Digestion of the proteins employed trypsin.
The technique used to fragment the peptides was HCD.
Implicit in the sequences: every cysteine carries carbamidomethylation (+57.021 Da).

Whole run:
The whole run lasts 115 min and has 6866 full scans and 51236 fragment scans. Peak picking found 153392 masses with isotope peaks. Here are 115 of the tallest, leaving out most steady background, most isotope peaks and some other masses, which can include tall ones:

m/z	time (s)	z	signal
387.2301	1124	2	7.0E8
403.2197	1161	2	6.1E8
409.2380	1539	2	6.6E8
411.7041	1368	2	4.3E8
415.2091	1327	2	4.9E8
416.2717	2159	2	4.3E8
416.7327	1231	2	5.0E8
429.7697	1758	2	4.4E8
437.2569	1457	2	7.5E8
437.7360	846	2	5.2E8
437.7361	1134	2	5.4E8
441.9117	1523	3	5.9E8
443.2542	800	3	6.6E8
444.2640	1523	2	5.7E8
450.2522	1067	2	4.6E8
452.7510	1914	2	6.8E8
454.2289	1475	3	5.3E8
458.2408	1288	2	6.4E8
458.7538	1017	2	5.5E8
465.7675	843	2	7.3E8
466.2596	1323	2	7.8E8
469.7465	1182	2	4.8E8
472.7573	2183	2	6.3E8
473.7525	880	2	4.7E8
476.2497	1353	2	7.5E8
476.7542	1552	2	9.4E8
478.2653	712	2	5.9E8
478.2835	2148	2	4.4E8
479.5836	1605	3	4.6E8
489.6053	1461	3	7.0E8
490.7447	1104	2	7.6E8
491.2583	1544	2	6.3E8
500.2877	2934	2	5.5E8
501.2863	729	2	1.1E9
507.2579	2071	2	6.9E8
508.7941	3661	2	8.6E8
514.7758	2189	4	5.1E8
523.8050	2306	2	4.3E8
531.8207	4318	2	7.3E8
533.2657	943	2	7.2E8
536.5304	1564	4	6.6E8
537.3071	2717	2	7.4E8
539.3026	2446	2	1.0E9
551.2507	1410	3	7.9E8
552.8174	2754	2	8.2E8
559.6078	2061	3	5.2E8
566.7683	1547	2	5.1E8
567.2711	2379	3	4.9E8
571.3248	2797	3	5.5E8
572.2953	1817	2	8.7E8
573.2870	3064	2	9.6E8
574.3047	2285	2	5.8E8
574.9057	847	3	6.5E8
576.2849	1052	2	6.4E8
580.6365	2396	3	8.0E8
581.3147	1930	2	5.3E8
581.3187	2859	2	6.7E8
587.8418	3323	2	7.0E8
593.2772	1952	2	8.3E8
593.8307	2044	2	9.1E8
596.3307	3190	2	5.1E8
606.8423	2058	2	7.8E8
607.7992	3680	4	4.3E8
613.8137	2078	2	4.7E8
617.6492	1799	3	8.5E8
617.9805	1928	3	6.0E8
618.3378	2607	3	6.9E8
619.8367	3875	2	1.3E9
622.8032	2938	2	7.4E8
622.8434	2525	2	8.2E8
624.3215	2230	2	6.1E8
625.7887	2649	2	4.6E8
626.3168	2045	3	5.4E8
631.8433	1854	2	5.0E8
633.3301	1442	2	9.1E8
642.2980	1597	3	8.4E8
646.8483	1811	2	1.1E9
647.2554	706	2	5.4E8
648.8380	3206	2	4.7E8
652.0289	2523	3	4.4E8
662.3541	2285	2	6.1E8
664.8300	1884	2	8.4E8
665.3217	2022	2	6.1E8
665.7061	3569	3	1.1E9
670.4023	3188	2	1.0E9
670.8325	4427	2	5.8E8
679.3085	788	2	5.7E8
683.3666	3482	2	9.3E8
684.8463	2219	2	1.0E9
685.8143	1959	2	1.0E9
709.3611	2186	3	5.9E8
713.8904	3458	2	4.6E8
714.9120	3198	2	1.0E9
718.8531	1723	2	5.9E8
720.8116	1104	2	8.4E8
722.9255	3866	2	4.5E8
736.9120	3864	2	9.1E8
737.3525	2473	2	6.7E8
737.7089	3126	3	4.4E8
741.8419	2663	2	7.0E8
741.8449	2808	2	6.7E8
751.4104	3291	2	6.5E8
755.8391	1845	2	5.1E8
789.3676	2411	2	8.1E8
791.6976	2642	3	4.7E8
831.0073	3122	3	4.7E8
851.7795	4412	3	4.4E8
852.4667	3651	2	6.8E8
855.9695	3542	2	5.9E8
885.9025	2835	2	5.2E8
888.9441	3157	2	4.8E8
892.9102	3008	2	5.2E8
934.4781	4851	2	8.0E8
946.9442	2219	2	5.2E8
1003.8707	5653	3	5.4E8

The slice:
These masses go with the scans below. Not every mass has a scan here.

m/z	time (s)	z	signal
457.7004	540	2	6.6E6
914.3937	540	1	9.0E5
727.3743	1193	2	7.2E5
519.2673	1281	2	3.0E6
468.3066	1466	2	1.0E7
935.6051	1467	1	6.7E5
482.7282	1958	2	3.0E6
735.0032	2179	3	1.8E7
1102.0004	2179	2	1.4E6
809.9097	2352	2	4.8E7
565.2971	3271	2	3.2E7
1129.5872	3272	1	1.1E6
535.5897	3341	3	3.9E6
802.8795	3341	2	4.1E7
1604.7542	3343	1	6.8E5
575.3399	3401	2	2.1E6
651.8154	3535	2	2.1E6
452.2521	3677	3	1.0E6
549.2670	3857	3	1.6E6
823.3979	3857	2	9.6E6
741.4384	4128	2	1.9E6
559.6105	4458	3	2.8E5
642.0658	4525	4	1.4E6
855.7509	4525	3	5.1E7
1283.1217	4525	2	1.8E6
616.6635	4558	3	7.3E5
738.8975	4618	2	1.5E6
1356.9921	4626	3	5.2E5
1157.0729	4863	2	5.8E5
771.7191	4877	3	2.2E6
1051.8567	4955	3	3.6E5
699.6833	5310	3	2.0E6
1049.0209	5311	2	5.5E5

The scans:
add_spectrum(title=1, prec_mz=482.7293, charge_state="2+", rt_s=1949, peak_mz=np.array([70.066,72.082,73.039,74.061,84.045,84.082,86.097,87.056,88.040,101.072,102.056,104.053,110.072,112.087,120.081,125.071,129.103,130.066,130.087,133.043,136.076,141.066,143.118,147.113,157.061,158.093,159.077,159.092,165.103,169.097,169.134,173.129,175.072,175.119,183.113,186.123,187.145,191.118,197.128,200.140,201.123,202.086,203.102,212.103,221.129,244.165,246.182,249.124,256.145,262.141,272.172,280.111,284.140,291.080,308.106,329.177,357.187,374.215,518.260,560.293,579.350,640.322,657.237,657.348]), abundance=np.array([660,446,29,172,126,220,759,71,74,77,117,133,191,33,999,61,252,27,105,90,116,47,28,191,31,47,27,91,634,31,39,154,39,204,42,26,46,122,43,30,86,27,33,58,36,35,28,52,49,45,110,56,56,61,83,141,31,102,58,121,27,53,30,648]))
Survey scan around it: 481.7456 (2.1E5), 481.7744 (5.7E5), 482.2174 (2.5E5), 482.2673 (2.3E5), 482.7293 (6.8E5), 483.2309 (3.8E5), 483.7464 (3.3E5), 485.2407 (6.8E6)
Proposed peptide: FCPWAQR
P(correct): 0.98
Ion assignments: 175.119 y1; 374.215 y3; 560.293 y4; 657.348 y5; 329.177 y5²⁺; 308.106 b2; 158.093 y1-NH3; 357.187 y3-NH3; 640.322 y5-NH3; 280.111 a2; 70.066 immonium P; 84.045 immonium Q-NH3; 101.072 immonium Q; 112.087 immonium R-NH3; 120.081 immonium F; 133.043 immonium C(cam); 159.092 immonium W

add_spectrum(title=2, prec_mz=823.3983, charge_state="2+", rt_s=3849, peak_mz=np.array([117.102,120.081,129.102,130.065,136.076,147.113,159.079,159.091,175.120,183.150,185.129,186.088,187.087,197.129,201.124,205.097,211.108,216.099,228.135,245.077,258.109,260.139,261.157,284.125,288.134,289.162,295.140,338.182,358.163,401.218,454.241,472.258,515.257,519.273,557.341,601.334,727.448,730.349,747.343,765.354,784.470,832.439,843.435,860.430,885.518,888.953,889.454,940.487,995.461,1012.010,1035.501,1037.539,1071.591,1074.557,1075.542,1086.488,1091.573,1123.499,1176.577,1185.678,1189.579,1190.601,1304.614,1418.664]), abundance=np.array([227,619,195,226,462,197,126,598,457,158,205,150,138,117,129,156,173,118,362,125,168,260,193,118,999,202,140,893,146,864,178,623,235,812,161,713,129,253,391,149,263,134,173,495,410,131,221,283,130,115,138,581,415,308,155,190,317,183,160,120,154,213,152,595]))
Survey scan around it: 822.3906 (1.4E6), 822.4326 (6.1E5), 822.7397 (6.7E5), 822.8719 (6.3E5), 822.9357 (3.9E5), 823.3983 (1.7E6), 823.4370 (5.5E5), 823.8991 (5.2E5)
Proposed peptide: VQNDDTIIFFDYR
P(correct): 0.99
Ion assignments: 175.120 y1; 338.182 y2; 747.343 y5; 860.430 y6; 1074.557 y8; 1189.579 y9; 1304.614 y10; 1418.664 y11; 228.135 b2; 765.354 y12-NH3²⁺; 211.108 b2-NH3; 1176.577 b10-NH3; 120.081 immonium F; 136.076 immonium Y

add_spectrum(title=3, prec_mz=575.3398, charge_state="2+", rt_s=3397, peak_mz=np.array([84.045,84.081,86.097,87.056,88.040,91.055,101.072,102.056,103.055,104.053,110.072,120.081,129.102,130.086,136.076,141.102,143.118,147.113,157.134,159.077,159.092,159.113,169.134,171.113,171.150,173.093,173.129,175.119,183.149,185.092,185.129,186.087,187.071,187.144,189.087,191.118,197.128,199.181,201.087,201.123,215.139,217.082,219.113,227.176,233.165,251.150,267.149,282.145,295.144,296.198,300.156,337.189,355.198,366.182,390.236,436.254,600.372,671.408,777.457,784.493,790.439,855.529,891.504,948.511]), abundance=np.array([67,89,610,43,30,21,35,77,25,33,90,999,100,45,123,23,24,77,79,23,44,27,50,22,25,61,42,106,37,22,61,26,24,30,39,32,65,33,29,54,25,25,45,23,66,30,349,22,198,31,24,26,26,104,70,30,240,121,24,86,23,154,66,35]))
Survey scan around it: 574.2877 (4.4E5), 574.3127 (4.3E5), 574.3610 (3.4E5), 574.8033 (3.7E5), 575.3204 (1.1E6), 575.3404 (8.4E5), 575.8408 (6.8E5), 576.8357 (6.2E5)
Proposed peptide: FFALAPIGSVK
P(correct): 0.99
Ion assignments: 147.113 y1; 390.236 y4; 600.372 y6; 671.408 y7; 784.493 y8; 855.529 y9; 295.144 b2; 366.182 b3; 129.102 y1-H2O; 130.086 y1-NH3; 267.149 a2; 143.118 int(IG-CO); 157.134 int(AL-CO); 171.113 int(IG); 185.129 int(AL); 191.118 int(FA-CO); 219.113 int(FA); 355.198 int(PIGS); 84.081 immonium K-NH3; 86.097 immonium L/I; 120.081 immonium F

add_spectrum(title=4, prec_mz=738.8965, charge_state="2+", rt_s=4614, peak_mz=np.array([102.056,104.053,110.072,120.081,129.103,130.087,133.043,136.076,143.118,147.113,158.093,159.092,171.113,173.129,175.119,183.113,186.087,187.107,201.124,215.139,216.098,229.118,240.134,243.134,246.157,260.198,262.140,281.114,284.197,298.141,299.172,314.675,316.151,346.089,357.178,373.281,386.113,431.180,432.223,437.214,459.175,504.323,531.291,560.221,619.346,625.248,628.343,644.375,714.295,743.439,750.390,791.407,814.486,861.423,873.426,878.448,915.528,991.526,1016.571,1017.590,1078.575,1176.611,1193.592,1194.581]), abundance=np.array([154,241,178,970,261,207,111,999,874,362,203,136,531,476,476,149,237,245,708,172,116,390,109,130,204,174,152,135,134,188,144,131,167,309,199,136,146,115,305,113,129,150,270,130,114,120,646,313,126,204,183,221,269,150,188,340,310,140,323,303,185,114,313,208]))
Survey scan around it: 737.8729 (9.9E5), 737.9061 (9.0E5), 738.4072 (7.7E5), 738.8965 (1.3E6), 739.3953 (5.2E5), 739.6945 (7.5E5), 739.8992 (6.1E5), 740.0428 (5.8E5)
Proposed peptide: GIIDSIQMDMLLK
P(correct): 0.99
Ion assignments: 147.113 y1; 260.198 y2; 373.281 y3; 504.323 y4; 619.346 y5; 750.390 y6; 878.448 y7; 991.526 y8; 1193.592 y10; 171.113 b2; 284.197 b3; 129.103 y1-H2O; 130.087 y1-NH3; 861.423 y7-NH3; 143.118 a2; 298.141 int(IDS-H2O); 316.151 int(IDS); 104.053 immonium M

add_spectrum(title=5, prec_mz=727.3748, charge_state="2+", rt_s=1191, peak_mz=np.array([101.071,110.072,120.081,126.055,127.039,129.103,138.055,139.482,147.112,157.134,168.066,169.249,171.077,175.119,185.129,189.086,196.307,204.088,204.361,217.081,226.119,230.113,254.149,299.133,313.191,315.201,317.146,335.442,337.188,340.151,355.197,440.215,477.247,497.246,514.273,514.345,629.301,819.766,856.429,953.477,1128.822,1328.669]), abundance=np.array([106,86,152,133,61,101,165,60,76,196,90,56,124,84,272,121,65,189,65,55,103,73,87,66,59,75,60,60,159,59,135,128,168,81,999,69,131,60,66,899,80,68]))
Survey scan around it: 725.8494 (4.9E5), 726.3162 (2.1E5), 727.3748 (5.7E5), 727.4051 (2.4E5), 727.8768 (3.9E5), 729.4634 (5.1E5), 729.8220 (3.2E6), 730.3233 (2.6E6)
Proposed peptide: ALSTQPQVDPQNR
P(correct): 0.99
Ion assignments: 175.119 y1; 514.273 y4; 629.301 y5; 856.429 y7; 953.477 y8; 477.247 y8²⁺; 185.129 b2; 497.246 y4-NH3; 254.149 b3-H2O; 355.197 b4-H2O; 157.134 a2; 171.077 int(ST-H2O); 189.086 int(ST); 226.119 int(QP); 230.113 int(TQ); 299.133 int(STQ-H2O); 317.146 int(STQ); 440.215 int(PQVD); 101.071 immonium Q

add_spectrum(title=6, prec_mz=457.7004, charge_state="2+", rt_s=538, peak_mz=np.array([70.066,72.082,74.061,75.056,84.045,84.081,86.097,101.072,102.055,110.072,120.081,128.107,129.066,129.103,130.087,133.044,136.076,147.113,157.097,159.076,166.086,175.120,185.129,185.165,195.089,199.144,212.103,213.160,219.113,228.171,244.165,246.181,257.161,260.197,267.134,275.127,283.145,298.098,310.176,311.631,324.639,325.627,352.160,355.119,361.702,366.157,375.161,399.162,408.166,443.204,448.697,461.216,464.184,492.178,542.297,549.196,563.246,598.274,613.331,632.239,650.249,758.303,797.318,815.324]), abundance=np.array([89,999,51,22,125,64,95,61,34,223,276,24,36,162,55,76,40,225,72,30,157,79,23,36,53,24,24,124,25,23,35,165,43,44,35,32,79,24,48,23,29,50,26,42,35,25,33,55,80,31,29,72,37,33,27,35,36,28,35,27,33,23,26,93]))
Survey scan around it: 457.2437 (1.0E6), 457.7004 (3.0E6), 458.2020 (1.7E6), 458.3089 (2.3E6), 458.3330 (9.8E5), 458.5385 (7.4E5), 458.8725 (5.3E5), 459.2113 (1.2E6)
Proposed peptide: VGCHHGTF
P(correct): 0.99
Ion assignments: 166.086 y1; 267.134 y2; 461.216 y4; 598.274 y5; 758.303 y6; 815.324 y7; 408.166 y7²⁺; 157.097 b2; 324.639 b6²⁺; 375.161 b7²⁺; 443.204 y4-H2O; 797.318 y7-H2O; 399.162 y7-H2O²⁺; 366.157 b7-H2O²⁺; 129.103 a2; 448.697 precursor-H2O²⁺; 159.076 int(GT); 195.089 int(HG); 275.127 int(HH); 298.098 int(CH); 355.119 int(GCH); 492.178 int(GCHH); 72.082 immonium V; 74.061 immonium T; 110.072 immonium H; 120.081 immonium F; 133.044 immonium C(cam)

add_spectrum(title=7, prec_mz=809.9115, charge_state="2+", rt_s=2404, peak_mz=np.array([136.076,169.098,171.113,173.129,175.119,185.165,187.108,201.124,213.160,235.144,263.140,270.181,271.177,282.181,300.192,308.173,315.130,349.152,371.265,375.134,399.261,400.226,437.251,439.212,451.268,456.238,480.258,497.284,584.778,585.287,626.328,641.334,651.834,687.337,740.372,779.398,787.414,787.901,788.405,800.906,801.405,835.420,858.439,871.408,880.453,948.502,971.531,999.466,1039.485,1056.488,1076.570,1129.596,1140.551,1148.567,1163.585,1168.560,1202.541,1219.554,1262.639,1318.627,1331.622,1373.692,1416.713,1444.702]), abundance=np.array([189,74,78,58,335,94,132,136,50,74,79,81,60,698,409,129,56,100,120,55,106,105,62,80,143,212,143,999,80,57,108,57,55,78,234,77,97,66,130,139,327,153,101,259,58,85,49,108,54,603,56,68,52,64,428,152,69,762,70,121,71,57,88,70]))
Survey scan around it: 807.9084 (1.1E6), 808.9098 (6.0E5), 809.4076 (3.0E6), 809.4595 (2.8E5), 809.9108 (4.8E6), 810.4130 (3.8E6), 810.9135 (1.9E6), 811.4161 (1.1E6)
Proposed peptide: MPARPWTAQEYLR
P(correct): 0.90
Ion assignments: 175.119 y1; 451.268 y3; 779.398 y6; 880.453 y7; 1163.585 y9; 456.238 b4; 1168.560 b10; 584.778 b10²⁺; 1331.622 b11; 1444.702 b12; 271.177 y2-NH3; 651.834 y10-NH3²⁺; 1373.692 y11-NH3; 439.212 b4-NH3; 1416.713 a12; 800.906 precursor-H2O²⁺; 801.405 precursor-NH3²⁺; 136.076 immonium Y
Probably co-isolated: VSLVYGQMNEPPGAR (2+, m/z 809.41): 187.108 b2; 300.192 b3; 399.261 b4; 497.284 y5; 626.328 y6; 740.372 y7; 871.408 y8; 999.466 y9; 1056.488 y10; 1219.554 y11; 1318.627 y12

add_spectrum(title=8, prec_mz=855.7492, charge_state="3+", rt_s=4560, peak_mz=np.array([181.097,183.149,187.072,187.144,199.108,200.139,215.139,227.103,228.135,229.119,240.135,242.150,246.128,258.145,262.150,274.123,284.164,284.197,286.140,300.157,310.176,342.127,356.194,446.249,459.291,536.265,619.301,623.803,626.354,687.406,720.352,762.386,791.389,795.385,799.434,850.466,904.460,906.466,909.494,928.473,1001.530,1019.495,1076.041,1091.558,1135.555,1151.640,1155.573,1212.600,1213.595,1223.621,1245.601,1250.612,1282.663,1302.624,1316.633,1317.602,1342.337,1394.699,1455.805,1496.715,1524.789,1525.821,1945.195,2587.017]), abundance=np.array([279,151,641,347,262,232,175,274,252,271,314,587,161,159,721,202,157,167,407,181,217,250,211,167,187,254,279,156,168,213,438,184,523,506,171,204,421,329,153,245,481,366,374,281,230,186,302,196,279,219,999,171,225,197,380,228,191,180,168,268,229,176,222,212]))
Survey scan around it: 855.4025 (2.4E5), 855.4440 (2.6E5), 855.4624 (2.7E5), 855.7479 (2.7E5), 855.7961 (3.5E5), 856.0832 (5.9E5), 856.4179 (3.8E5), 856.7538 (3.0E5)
Proposed peptide: EGVEPIMGHWLAPEDLATELDSR
P(correct): 0.99
Ion assignments: 262.150 y2; 619.301 y5; 720.352 y6; 791.389 y7; 904.460 y8; 1019.495 y9; 1245.601 y11; 1316.633 y12; 1076.041 y19²⁺; 187.072 b2; 286.140 b3; 1302.624 b12-H2O; 258.145 a3; 300.157 int(DLA); 342.127 int(PED); 536.265 int(PIMGH)

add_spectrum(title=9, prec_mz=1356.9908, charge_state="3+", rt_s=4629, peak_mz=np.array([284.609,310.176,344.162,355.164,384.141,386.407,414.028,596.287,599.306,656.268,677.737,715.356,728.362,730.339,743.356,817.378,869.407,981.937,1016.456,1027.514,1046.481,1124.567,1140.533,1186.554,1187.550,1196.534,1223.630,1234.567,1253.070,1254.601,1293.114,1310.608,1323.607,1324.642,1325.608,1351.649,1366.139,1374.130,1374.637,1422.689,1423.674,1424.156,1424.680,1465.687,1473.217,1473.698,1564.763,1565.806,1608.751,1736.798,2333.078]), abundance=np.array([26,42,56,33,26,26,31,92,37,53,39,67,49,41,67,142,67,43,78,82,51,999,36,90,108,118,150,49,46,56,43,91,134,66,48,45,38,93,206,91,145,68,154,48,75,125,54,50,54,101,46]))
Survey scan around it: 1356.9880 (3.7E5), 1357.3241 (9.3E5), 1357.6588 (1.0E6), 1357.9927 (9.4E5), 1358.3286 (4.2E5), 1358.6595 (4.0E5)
Proposed peptide: [Acetyl]-ATFPHFGTDAVHVGQEPEQWDINQVVPPISMSTTYK
P(correct): 0.99
Ion assignments: 310.176 y2; 599.306 y5; 730.339 y6; 817.378 y7; 1027.514 y9; 1124.567 y10; 1223.630 y11; 596.287 b5; 743.356 b6; 1016.456 b9; 1186.554 b11; 1323.607 b12; 1422.689 b13; 1736.798 b16; 981.937 b18²⁺; 1196.534 b21²⁺; 1253.070 b22²⁺; 1374.130 b24²⁺; 1423.674 b25²⁺; 1473.217 b26²⁺; 344.162 b3-H2O; 1187.550 b21-H2O²⁺; 715.356 a6; 355.164 int(QEP); 656.268 int(PEQWD); 1374.637 b24²⁺ 13C

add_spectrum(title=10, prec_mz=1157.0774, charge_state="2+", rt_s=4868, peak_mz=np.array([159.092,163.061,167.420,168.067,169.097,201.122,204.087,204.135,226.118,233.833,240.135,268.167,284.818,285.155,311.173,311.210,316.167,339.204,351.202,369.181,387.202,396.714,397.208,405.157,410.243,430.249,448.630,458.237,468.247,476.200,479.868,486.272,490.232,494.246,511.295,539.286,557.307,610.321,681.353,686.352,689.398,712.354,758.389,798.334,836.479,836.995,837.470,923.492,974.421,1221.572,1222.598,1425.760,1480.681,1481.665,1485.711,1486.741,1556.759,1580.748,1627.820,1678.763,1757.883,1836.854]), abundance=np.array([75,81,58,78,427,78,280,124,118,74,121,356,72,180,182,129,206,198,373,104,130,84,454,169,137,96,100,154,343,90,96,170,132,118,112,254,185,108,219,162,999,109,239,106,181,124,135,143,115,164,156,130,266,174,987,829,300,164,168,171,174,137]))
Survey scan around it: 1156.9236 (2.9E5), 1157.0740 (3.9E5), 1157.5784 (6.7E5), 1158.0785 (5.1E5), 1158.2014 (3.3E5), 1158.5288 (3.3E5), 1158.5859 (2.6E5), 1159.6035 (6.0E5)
Proposed peptide: AAFPAVEAAPCFASSFPQIFGK
P(correct): 0.98
Ion assignments: 204.135 y2; 351.202 y3; 689.398 y6; 836.479 y7; 923.492 y8; 1485.711 y13; 1556.759 y14; 1627.820 y15; 387.202 b4; 458.237 b5; 557.307 b6; 686.352 b7; 240.135 int(AAP); 268.167 int(PAV); 316.167 int(AFP); 339.204 int(PQI); 397.208 int(PAVE); 405.157 int(PCF); 468.247 int(PAVEA); 486.272 int(FPQI); 539.286 int(PAVEAA)

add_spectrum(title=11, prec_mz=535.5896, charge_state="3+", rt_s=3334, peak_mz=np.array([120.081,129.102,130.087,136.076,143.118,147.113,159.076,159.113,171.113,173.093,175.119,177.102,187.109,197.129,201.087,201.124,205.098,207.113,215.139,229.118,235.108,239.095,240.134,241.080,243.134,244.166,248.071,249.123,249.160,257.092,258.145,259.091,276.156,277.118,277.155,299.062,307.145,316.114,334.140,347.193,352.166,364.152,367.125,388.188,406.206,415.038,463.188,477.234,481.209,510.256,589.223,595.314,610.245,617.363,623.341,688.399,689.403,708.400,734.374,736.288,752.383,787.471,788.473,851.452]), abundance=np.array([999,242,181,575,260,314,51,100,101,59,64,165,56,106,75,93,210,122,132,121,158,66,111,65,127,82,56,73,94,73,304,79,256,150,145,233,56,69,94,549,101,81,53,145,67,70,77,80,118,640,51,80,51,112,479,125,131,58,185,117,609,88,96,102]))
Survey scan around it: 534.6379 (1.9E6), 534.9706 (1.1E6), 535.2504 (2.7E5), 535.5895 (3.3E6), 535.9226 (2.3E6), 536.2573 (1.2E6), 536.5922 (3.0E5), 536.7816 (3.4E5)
Proposed peptide: FGFEEGSVELYAEK
P(correct): 0.99
Ion assignments: 147.113 y1; 276.156 y2; 347.193 y3; 510.256 y4; 623.341 y5; 752.383 y6; 851.452 y7; 205.098 b2; 352.166 b3; 481.209 b4; 610.245 b5; 129.102 y1-H2O; 130.087 y1-NH3; 258.145 y2-H2O; 734.374 y6-H2O; 736.288 b7-H2O; 177.102 a2; 159.113 int(SV-CO); 173.093 int(AE-CO); 187.109 int(SV); 201.087 int(AE); 201.124 int(VE-CO); 207.113 int(YA-CO); 215.139 int(EL-CO); 229.118 int(VE); 235.108 int(YA); 241.080 int(EE-H2O); 243.134 int(EL); 249.123 int(FE-CO); 249.160 int(LY-CO); 259.091 int(EE); 277.118 int(FE); 277.155 int(LY); 316.114 int(EEG); 334.140 int(GFE); 364.152 int(YAE); 477.234 int(ELYA); 120.081 immonium F; 136.076 immonium Y

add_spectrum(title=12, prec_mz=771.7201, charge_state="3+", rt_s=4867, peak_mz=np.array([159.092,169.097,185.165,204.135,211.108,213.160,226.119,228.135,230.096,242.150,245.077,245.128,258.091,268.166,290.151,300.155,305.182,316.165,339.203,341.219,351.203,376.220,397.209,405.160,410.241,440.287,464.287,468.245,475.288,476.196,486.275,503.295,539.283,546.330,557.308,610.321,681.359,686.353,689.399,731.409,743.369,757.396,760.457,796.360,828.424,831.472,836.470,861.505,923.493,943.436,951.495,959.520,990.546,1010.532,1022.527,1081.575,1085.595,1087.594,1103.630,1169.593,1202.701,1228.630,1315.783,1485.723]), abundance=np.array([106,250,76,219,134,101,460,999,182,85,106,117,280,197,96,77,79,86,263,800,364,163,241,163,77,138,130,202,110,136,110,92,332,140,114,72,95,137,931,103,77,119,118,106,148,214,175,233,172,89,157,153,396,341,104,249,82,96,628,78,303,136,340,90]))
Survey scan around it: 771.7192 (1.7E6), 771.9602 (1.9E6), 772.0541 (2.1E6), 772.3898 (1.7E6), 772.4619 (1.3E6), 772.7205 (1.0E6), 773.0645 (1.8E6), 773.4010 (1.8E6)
Same neutral mass as scan 10, at another charge and at about the same time. The peaks in common include scan 10's b6, b7, y2, y3, y6, y7, y8 and y13.
Proposed peptide: AAFPAVEAAPCFASSFPQIFGK
P(correct): 0.99
Ion assignments: 204.135 y2; 351.203 y3; 464.287 y4; 689.399 y6; 836.470 y7; 923.493 y8; 1010.532 y9; 1081.575 y10; 1228.630 y11; 1485.723 y13; 743.369 y13²⁺; 290.151 b3; 557.308 b6; 686.353 b7; 757.396 b8; 828.424 b9; 268.166 int(PAV); 300.155 int(AVE); 316.165 int(AFP); 339.203 int(PQI); 397.209 int(PAVE); 405.160 int(PCF); 468.245 int(PAVEA); 476.196 int(APCF); 486.275 int(FPQI); 539.283 int(PAVEAA)
Probably co-isolated: VQLVIETTLAVAGTK (2+, m/z 771.96): 228.135 b2; 305.182 y3; 341.219 b3; 376.220 y4; 440.287 b4; 475.288 y5; 546.330 y6; 760.457 y8; 861.505 y9; 990.546 y10; 1103.630 y11; 1202.701 y12; 1315.783 y13

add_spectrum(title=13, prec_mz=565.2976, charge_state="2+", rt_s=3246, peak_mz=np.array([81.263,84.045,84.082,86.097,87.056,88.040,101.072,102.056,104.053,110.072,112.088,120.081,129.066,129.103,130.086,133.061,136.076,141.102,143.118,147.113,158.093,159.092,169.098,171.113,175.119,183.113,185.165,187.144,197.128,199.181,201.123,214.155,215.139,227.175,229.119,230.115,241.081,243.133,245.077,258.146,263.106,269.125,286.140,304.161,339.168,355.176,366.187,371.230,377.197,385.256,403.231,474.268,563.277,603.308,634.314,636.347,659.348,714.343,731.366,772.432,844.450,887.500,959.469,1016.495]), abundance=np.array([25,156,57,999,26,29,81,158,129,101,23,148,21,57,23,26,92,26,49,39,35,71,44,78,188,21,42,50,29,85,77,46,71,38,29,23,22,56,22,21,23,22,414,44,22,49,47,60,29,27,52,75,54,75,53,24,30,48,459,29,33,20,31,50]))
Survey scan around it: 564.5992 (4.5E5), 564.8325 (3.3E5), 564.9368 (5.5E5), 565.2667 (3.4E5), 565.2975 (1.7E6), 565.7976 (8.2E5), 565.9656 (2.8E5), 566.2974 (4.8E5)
Proposed peptide: LGDLPAWMAR
P(correct): 0.99
Ion assignments: 175.119 y1; 377.197 y3; 563.277 y4; 634.314 y5; 731.366 y6; 366.187 y6²⁺; 844.450 y7; 959.469 y8; 1016.495 y9; 171.113 b2; 286.140 b3; 158.093 y1-NH3; 714.343 y6-NH3; 143.118 a2; 258.146 a3; 141.102 int(PA-CO); 169.098 int(PA); 201.123 int(DL-CO); 229.119 int(DL); 355.176 int(PAW); 86.097 immonium L/I; 88.040 immonium D; 104.053 immonium M; 112.088 immonium R-NH3; 159.092 immonium W

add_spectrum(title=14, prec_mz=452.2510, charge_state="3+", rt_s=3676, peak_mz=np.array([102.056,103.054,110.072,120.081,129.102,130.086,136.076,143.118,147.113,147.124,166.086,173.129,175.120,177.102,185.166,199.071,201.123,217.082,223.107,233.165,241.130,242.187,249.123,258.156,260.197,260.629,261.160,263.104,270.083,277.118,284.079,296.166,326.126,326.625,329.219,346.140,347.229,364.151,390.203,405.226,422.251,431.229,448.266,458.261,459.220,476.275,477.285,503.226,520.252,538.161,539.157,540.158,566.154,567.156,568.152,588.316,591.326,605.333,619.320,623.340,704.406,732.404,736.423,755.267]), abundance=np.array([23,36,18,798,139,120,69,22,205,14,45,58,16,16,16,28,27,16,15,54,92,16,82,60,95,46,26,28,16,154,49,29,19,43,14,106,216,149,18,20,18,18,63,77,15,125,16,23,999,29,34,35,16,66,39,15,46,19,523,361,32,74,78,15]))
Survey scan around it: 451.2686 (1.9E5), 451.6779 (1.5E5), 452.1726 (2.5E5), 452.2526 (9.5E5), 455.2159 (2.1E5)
Proposed peptide: TRFDVLFESLK
P(correct): 0.99
Ion assignments: 147.113 y1; 260.197 y2; 347.229 y3; 476.275 y4; 623.340 y5; 736.423 y6; 258.156 b2; 405.226 b3; 520.252 b4; 260.629 b4²⁺; 619.320 b5; 732.404 b6; 129.102 y1-H2O; 130.086 y1-NH3; 242.187 y2-H2O; 329.219 y3-H2O; 458.261 y4-H2O; 605.333 y5-H2O; 241.130 b2-NH3; 503.226 b4-NH3; 591.326 a5; 704.406 a6; 173.129 int(SL-CO); 199.071 int(ES-H2O); 201.123 int(SL); 217.082 int(ES); 233.165 int(LF-CO); 249.123 int(FE-CO); 261.160 int(LF); 263.104 int(FD); 277.118 int(FE); 346.140 int(FES-H2O); 364.151 int(FES); 390.203 int(LFE); 102.056 immonium E; 120.081 immonium F

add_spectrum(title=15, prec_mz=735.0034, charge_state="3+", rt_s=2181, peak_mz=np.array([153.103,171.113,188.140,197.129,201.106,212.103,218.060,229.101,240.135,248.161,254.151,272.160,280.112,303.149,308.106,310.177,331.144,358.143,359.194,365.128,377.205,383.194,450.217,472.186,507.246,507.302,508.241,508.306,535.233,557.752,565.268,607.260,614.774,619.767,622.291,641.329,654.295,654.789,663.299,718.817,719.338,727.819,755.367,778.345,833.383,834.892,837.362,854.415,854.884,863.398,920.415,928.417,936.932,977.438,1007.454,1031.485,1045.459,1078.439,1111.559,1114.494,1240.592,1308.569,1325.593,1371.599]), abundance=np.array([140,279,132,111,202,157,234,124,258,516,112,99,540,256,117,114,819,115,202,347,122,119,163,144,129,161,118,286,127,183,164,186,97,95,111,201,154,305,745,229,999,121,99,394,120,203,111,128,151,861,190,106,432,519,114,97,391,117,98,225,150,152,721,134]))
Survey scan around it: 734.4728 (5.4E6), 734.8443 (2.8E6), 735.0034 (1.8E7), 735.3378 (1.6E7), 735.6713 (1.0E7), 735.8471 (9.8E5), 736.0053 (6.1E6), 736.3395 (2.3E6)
Proposed peptide: IGCFGLTEPNHGSNPGGMETK
P(correct): 0.99
Ion assignments: 248.161 y2; 377.205 y3; 508.241 y4; 565.268 y5; 622.291 y6; 719.338 y7; 833.383 y8; 920.415 y9; 977.438 y10; 1114.494 y11; 557.752 y11²⁺; 614.774 y12²⁺; 1325.593 y13; 663.299 y13²⁺; 727.819 y14²⁺; 778.345 y15²⁺; 834.892 y16²⁺; 863.398 y17²⁺; 936.932 y18²⁺; 1045.459 y20²⁺; 171.113 b2; 331.144 b3; 535.233 b5; 359.194 y3-H2O; 1308.569 y13-NH3; 654.295 y13-H2O²⁺; 654.789 y13-NH3²⁺; 718.817 y14-H2O²⁺; 854.884 y17-NH3²⁺; 928.417 y18-NH3²⁺; 153.103 b2-H2O; 303.149 a3; 212.103 int(PN); 218.060 int(GC); 254.151 int(GLT-H2O); 272.160 int(GLT); 280.112 int(CF-CO); 308.106 int(CF); 365.128 int(GCF); 472.186 int(PGGME); 607.260 int(PNHGSN)

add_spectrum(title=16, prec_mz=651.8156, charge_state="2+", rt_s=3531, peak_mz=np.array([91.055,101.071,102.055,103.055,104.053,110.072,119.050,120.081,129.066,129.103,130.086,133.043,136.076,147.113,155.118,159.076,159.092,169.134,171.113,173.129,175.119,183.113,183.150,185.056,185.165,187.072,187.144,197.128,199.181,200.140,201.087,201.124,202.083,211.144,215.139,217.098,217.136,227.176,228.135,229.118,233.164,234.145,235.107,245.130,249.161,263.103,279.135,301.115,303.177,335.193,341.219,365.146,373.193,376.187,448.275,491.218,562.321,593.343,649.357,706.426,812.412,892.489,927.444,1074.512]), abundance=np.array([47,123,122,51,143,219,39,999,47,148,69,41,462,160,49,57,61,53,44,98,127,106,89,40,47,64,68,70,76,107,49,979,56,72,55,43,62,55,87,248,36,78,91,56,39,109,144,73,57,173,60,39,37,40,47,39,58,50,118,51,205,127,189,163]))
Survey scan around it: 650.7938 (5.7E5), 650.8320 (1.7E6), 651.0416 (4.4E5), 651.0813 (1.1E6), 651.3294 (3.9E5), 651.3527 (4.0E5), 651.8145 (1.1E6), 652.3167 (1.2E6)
Proposed peptide: N[Deamidated]LFDYSNLTSK
P(correct): 0.98
Ion assignments: 147.113 y1; 234.145 y2; 335.193 y3; 448.275 y4; 562.321 y5; 649.357 y6; 812.412 y7; 927.444 y8; 1074.512 y9; 229.118 b2; 376.187 b3; 491.218 b4; 129.103 y1-H2O; 130.086 y1-NH3; 201.124 a2; 187.144 int(LT-CO); 197.128 int(LT-H2O); 200.140 int(NL-CO); 202.083 int(SN); 215.139 int(LT); 228.135 int(NL); 235.107 int(FD-CO); 263.103 int(FD); 365.146 int(YSN); 120.081 immonium F; 136.076 immonium Y

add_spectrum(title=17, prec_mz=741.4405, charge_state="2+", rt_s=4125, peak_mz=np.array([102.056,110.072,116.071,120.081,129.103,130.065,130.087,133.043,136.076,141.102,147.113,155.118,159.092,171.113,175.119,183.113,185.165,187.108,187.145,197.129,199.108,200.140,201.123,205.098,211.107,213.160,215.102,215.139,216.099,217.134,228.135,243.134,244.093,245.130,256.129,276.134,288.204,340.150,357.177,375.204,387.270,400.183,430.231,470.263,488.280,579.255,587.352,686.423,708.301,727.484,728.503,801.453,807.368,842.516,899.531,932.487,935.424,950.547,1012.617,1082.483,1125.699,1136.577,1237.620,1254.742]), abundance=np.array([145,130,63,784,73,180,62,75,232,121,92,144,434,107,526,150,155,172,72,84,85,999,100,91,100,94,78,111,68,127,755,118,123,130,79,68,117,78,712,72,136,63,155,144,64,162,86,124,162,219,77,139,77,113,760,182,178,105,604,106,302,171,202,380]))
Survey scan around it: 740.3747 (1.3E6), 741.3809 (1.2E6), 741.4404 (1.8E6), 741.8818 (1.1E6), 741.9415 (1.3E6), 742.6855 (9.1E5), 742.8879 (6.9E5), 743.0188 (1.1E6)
Proposed peptide: NIEILGDNLIVIR
P(correct): 0.99
Ion assignments: 175.119 y1; 288.204 y2; 387.270 y3; 727.484 y6; 842.516 y7; 899.531 y8; 1012.617 y9; 1125.699 y10; 1254.742 y11; 228.135 b2; 357.177 b3; 470.263 b4; 211.107 b2-NH3; 340.150 b3-NH3; 200.140 a2; 171.113 int(LG); 185.165 int(IV-CO); 213.160 int(IV); 215.139 int(IE-CO); 243.134 int(IE); 400.183 int(LGDN); 102.056 immonium E

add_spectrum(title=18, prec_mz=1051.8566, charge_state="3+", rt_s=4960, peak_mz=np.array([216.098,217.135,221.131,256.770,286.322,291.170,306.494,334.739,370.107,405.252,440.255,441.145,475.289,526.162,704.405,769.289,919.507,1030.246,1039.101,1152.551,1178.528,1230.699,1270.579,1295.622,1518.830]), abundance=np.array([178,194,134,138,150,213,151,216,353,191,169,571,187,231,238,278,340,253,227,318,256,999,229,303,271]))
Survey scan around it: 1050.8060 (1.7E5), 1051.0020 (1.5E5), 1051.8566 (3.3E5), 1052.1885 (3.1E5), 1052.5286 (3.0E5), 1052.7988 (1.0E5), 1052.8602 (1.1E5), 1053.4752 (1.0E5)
Proposed peptide: SCYDSGVLPTIQQWSEAPTLTETIALGSK at M+1
P(correct): 0.60
Ion assignments: 291.170 y3; 475.289 y5; 919.507 y9; 1230.699 y12; 526.162 b4; 769.289 b7; 440.255 int(PTIQ)

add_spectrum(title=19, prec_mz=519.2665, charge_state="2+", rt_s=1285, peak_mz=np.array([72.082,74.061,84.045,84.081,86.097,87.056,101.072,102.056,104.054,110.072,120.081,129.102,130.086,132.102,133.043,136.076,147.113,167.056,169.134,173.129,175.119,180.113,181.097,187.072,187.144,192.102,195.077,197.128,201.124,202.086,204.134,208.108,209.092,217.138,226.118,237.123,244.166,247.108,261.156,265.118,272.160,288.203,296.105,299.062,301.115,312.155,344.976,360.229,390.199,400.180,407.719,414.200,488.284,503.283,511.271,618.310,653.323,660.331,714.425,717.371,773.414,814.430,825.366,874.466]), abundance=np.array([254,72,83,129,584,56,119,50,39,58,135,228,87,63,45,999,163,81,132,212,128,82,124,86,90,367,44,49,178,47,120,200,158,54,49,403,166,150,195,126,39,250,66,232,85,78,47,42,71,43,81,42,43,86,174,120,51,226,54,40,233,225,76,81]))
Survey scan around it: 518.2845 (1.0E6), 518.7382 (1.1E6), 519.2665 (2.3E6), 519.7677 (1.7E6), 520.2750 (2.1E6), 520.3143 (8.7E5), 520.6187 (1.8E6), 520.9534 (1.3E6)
Proposed peptide: YTLGDQVNK
P(correct): 0.99
Ion assignments: 147.113 y1; 261.156 y2; 360.229 y3; 488.284 y4; 660.331 y6; 773.414 y7; 874.466 y8; 265.118 b2; 129.102 y1-H2O; 130.086 y1-NH3; 247.108 b2-H2O; 237.123 a2; 272.160 int(TLG); 301.115 int(GDQ); 400.180 int(GDQV); 414.200 int(LGDQ); 72.082 immonium V; 74.061 immonium T; 84.045 immonium Q-NH3; 84.081 immonium K-NH3; 86.097 immonium L/I; 87.056 immonium N; 101.072 immonium Q; 136.076 immonium Y

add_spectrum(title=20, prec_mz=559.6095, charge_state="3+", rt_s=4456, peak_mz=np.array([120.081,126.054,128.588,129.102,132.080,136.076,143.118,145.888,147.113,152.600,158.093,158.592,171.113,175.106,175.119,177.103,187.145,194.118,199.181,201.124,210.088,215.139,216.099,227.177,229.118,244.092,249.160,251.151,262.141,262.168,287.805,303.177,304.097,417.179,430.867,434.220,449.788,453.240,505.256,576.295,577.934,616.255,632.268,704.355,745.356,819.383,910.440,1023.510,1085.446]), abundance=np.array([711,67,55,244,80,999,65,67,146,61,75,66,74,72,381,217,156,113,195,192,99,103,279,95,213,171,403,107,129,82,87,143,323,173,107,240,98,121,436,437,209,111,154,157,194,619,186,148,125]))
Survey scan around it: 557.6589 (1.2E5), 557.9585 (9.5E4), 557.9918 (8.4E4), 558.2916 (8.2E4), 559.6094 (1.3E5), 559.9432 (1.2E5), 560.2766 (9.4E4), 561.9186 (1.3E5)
Proposed peptide: N[Deamidated]GMISQILDQAAMQR
P(correct): 0.98
Ion assignments: 175.119 y1; 303.177 y2; 434.220 y3; 505.256 y4; 576.295 y5; 704.355 y6; 819.383 y7; 304.097 b3; 417.179 b4; 632.268 b6; 745.356 b7; 158.093 y1-NH3

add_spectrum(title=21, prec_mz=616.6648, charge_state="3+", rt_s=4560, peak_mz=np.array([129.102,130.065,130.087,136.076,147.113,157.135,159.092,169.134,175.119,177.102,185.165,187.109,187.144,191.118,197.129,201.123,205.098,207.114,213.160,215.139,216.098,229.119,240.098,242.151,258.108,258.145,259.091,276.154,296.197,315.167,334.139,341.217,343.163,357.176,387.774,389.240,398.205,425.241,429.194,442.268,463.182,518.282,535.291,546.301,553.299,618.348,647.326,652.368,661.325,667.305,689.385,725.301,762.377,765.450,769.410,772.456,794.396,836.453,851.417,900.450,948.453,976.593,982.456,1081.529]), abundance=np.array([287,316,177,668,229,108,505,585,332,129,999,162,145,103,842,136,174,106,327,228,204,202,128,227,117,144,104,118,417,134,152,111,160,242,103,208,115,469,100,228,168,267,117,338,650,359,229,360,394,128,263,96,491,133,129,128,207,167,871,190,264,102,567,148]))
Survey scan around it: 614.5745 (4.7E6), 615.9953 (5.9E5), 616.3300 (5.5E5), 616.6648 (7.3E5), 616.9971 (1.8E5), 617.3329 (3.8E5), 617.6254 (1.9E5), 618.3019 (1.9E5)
Proposed peptide: IVPVVEQVMGFEELEK at M+2
P(correct): 0.99
Ion assignments: 147.113 y1; 276.154 y2; 389.240 y3; 518.282 y4; 647.326 y5; 794.396 y6; 851.417 y7; 982.456 y8; 1081.529 y9; 213.160 b2; 765.450 b7; 129.102 y1-H2O; 130.087 y1-NH3; 258.145 y2-H2O; 185.165 a2; 296.197 int(VPV); 334.139 int(GFE); 357.176 int(VEQ); 425.241 int(PVVE); 463.182 int(GFEE); 553.299 int(PVVEQ); 652.368 int(PVVEQV)

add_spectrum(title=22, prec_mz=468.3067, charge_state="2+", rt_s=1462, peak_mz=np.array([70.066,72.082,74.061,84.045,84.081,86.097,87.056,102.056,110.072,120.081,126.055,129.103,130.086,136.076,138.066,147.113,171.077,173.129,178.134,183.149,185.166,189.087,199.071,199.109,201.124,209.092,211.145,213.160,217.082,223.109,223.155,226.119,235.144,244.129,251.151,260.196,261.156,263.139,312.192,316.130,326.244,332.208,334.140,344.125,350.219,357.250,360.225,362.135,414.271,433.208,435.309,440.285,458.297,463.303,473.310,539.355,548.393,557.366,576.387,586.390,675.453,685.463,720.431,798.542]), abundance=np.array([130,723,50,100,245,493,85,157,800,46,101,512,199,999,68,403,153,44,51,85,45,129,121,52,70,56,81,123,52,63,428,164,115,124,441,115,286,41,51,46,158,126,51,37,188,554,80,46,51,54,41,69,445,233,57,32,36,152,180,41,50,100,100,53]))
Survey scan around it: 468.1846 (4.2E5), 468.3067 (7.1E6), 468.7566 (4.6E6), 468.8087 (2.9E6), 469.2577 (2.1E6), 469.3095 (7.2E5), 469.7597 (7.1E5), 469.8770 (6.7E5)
Proposed peptide: HLVILVNK
P(correct): 0.99
Ion assignments: 147.113 y1; 261.156 y2; 360.225 y3; 473.310 y4; 586.390 y5; 685.463 y6; 798.542 y7; 251.151 b2; 350.219 b3; 463.303 b4; 576.387 b5; 675.453 b6; 129.103 y1-H2O; 130.086 y1-NH3; 244.129 y2-NH3; 332.208 b3-H2O; 223.155 a2; 435.309 a4; 548.393 a5; 185.166 int(LV-CO); 213.160 int(LV); 326.244 int(LVI); 440.285 int(ILVN); 72.082 immonium V; 84.081 immonium K-NH3; 86.097 immonium L/I; 87.056 immonium N; 110.072 immonium H
Probably co-isolated: ESYVTPLK (2+, m/z 468.76): 217.082 b2; 260.196 y2; 357.250 y3; 458.297 y4; 557.366 y5; 720.431 y6

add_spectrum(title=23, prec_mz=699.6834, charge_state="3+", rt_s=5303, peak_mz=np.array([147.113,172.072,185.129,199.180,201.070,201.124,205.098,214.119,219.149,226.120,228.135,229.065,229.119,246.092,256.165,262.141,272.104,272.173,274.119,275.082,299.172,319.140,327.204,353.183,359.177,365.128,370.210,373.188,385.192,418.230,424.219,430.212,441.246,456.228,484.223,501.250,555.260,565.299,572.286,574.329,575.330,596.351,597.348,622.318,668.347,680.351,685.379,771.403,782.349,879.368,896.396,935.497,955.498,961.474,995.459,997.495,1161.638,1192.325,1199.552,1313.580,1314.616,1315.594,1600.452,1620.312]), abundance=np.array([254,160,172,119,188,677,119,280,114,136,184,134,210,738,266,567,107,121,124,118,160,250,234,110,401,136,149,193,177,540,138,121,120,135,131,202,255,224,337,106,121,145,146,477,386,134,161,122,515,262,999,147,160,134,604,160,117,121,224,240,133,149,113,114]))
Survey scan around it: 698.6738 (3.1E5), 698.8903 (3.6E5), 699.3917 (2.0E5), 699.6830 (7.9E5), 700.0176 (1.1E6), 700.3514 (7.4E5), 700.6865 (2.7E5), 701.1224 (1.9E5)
Proposed peptide: MNLAAALVNGFVNCGFGVDK
P(correct): 0.99
Ion assignments: 147.113 y1; 262.141 y2; 418.230 y4; 565.299 y5; 622.318 y6; 782.349 y7; 896.396 y8; 995.459 y9; 1199.552 y11; 1313.580 y12; 246.092 b2; 359.177 b3; 430.212 b4; 501.250 b5; 572.286 b6; 685.379 b7; 955.498 b10; 879.368 y8-NH3; 229.065 b2-NH3; 484.223 b5-NH3; 555.260 b6-NH3; 668.347 b7-NH3; 172.072 int(NG); 185.129 int(LA); 205.098 int(GF); 214.119 int(VN); 228.135 int(NL); 256.165 int(LAA); 275.082 int(NC); 299.172 int(NLA); 319.140 int(NGF); 327.204 int(LVN); 365.128 int(CGF); 370.210 int(NLAA)

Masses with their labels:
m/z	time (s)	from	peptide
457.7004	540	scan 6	VGCHHGTF
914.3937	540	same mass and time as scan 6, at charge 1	VGCHHGTF
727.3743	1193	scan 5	ALSTQPQVDPQNR
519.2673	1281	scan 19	YTLGDQVNK
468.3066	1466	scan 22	HLVILVNK
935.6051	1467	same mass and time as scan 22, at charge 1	HLVILVNK
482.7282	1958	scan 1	FCPWAQR
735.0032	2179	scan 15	IGCFGLTEPNHGSNPGGMETK
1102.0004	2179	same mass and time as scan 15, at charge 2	IGCFGLTEPNHGSNPGGMETK
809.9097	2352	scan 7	MPARPWTAQEYLR
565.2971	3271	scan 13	LGDLPAWMAR
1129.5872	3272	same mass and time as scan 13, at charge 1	LGDLPAWMAR
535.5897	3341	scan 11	FGFEEGSVELYAEK
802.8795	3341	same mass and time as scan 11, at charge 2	FGFEEGSVELYAEK
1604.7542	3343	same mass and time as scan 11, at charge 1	FGFEEGSVELYAEK
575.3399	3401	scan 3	FFALAPIGSVK
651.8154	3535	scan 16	N[Deamidated]LFDYSNLTSK
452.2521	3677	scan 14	TRFDVLFESLK
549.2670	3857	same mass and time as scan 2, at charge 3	VQNDDTIIFFDYR
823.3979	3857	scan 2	VQNDDTIIFFDYR
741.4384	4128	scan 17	NIEILGDNLIVIR
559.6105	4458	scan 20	N[Deamidated]GMISQILDQAAMQR
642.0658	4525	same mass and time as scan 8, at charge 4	EGVEPIMGHWLAPEDLATELDSR
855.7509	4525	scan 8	EGVEPIMGHWLAPEDLATELDSR
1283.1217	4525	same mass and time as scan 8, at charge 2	EGVEPIMGHWLAPEDLATELDSR
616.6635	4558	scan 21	IVPVVEQVMGFEELEK at M+2
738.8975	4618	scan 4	GIIDSIQMDMLLK
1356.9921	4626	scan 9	[Acetyl]-ATFPHFGTDAVHVGQEPEQWDINQVVPPISMSTTYK
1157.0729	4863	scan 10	AAFPAVEAAPCFASSFPQIFGK
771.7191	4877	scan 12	AAFPAVEAAPCFASSFPQIFGK
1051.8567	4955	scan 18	SCYDSGVLPTIQQWSEAPTLTETIALGSK at M+1 (uncertain)
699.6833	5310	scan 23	MNLAAALVNGFVNCGFGVDK
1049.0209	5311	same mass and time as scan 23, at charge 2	MNLAAALVNGFVNCGFGVDK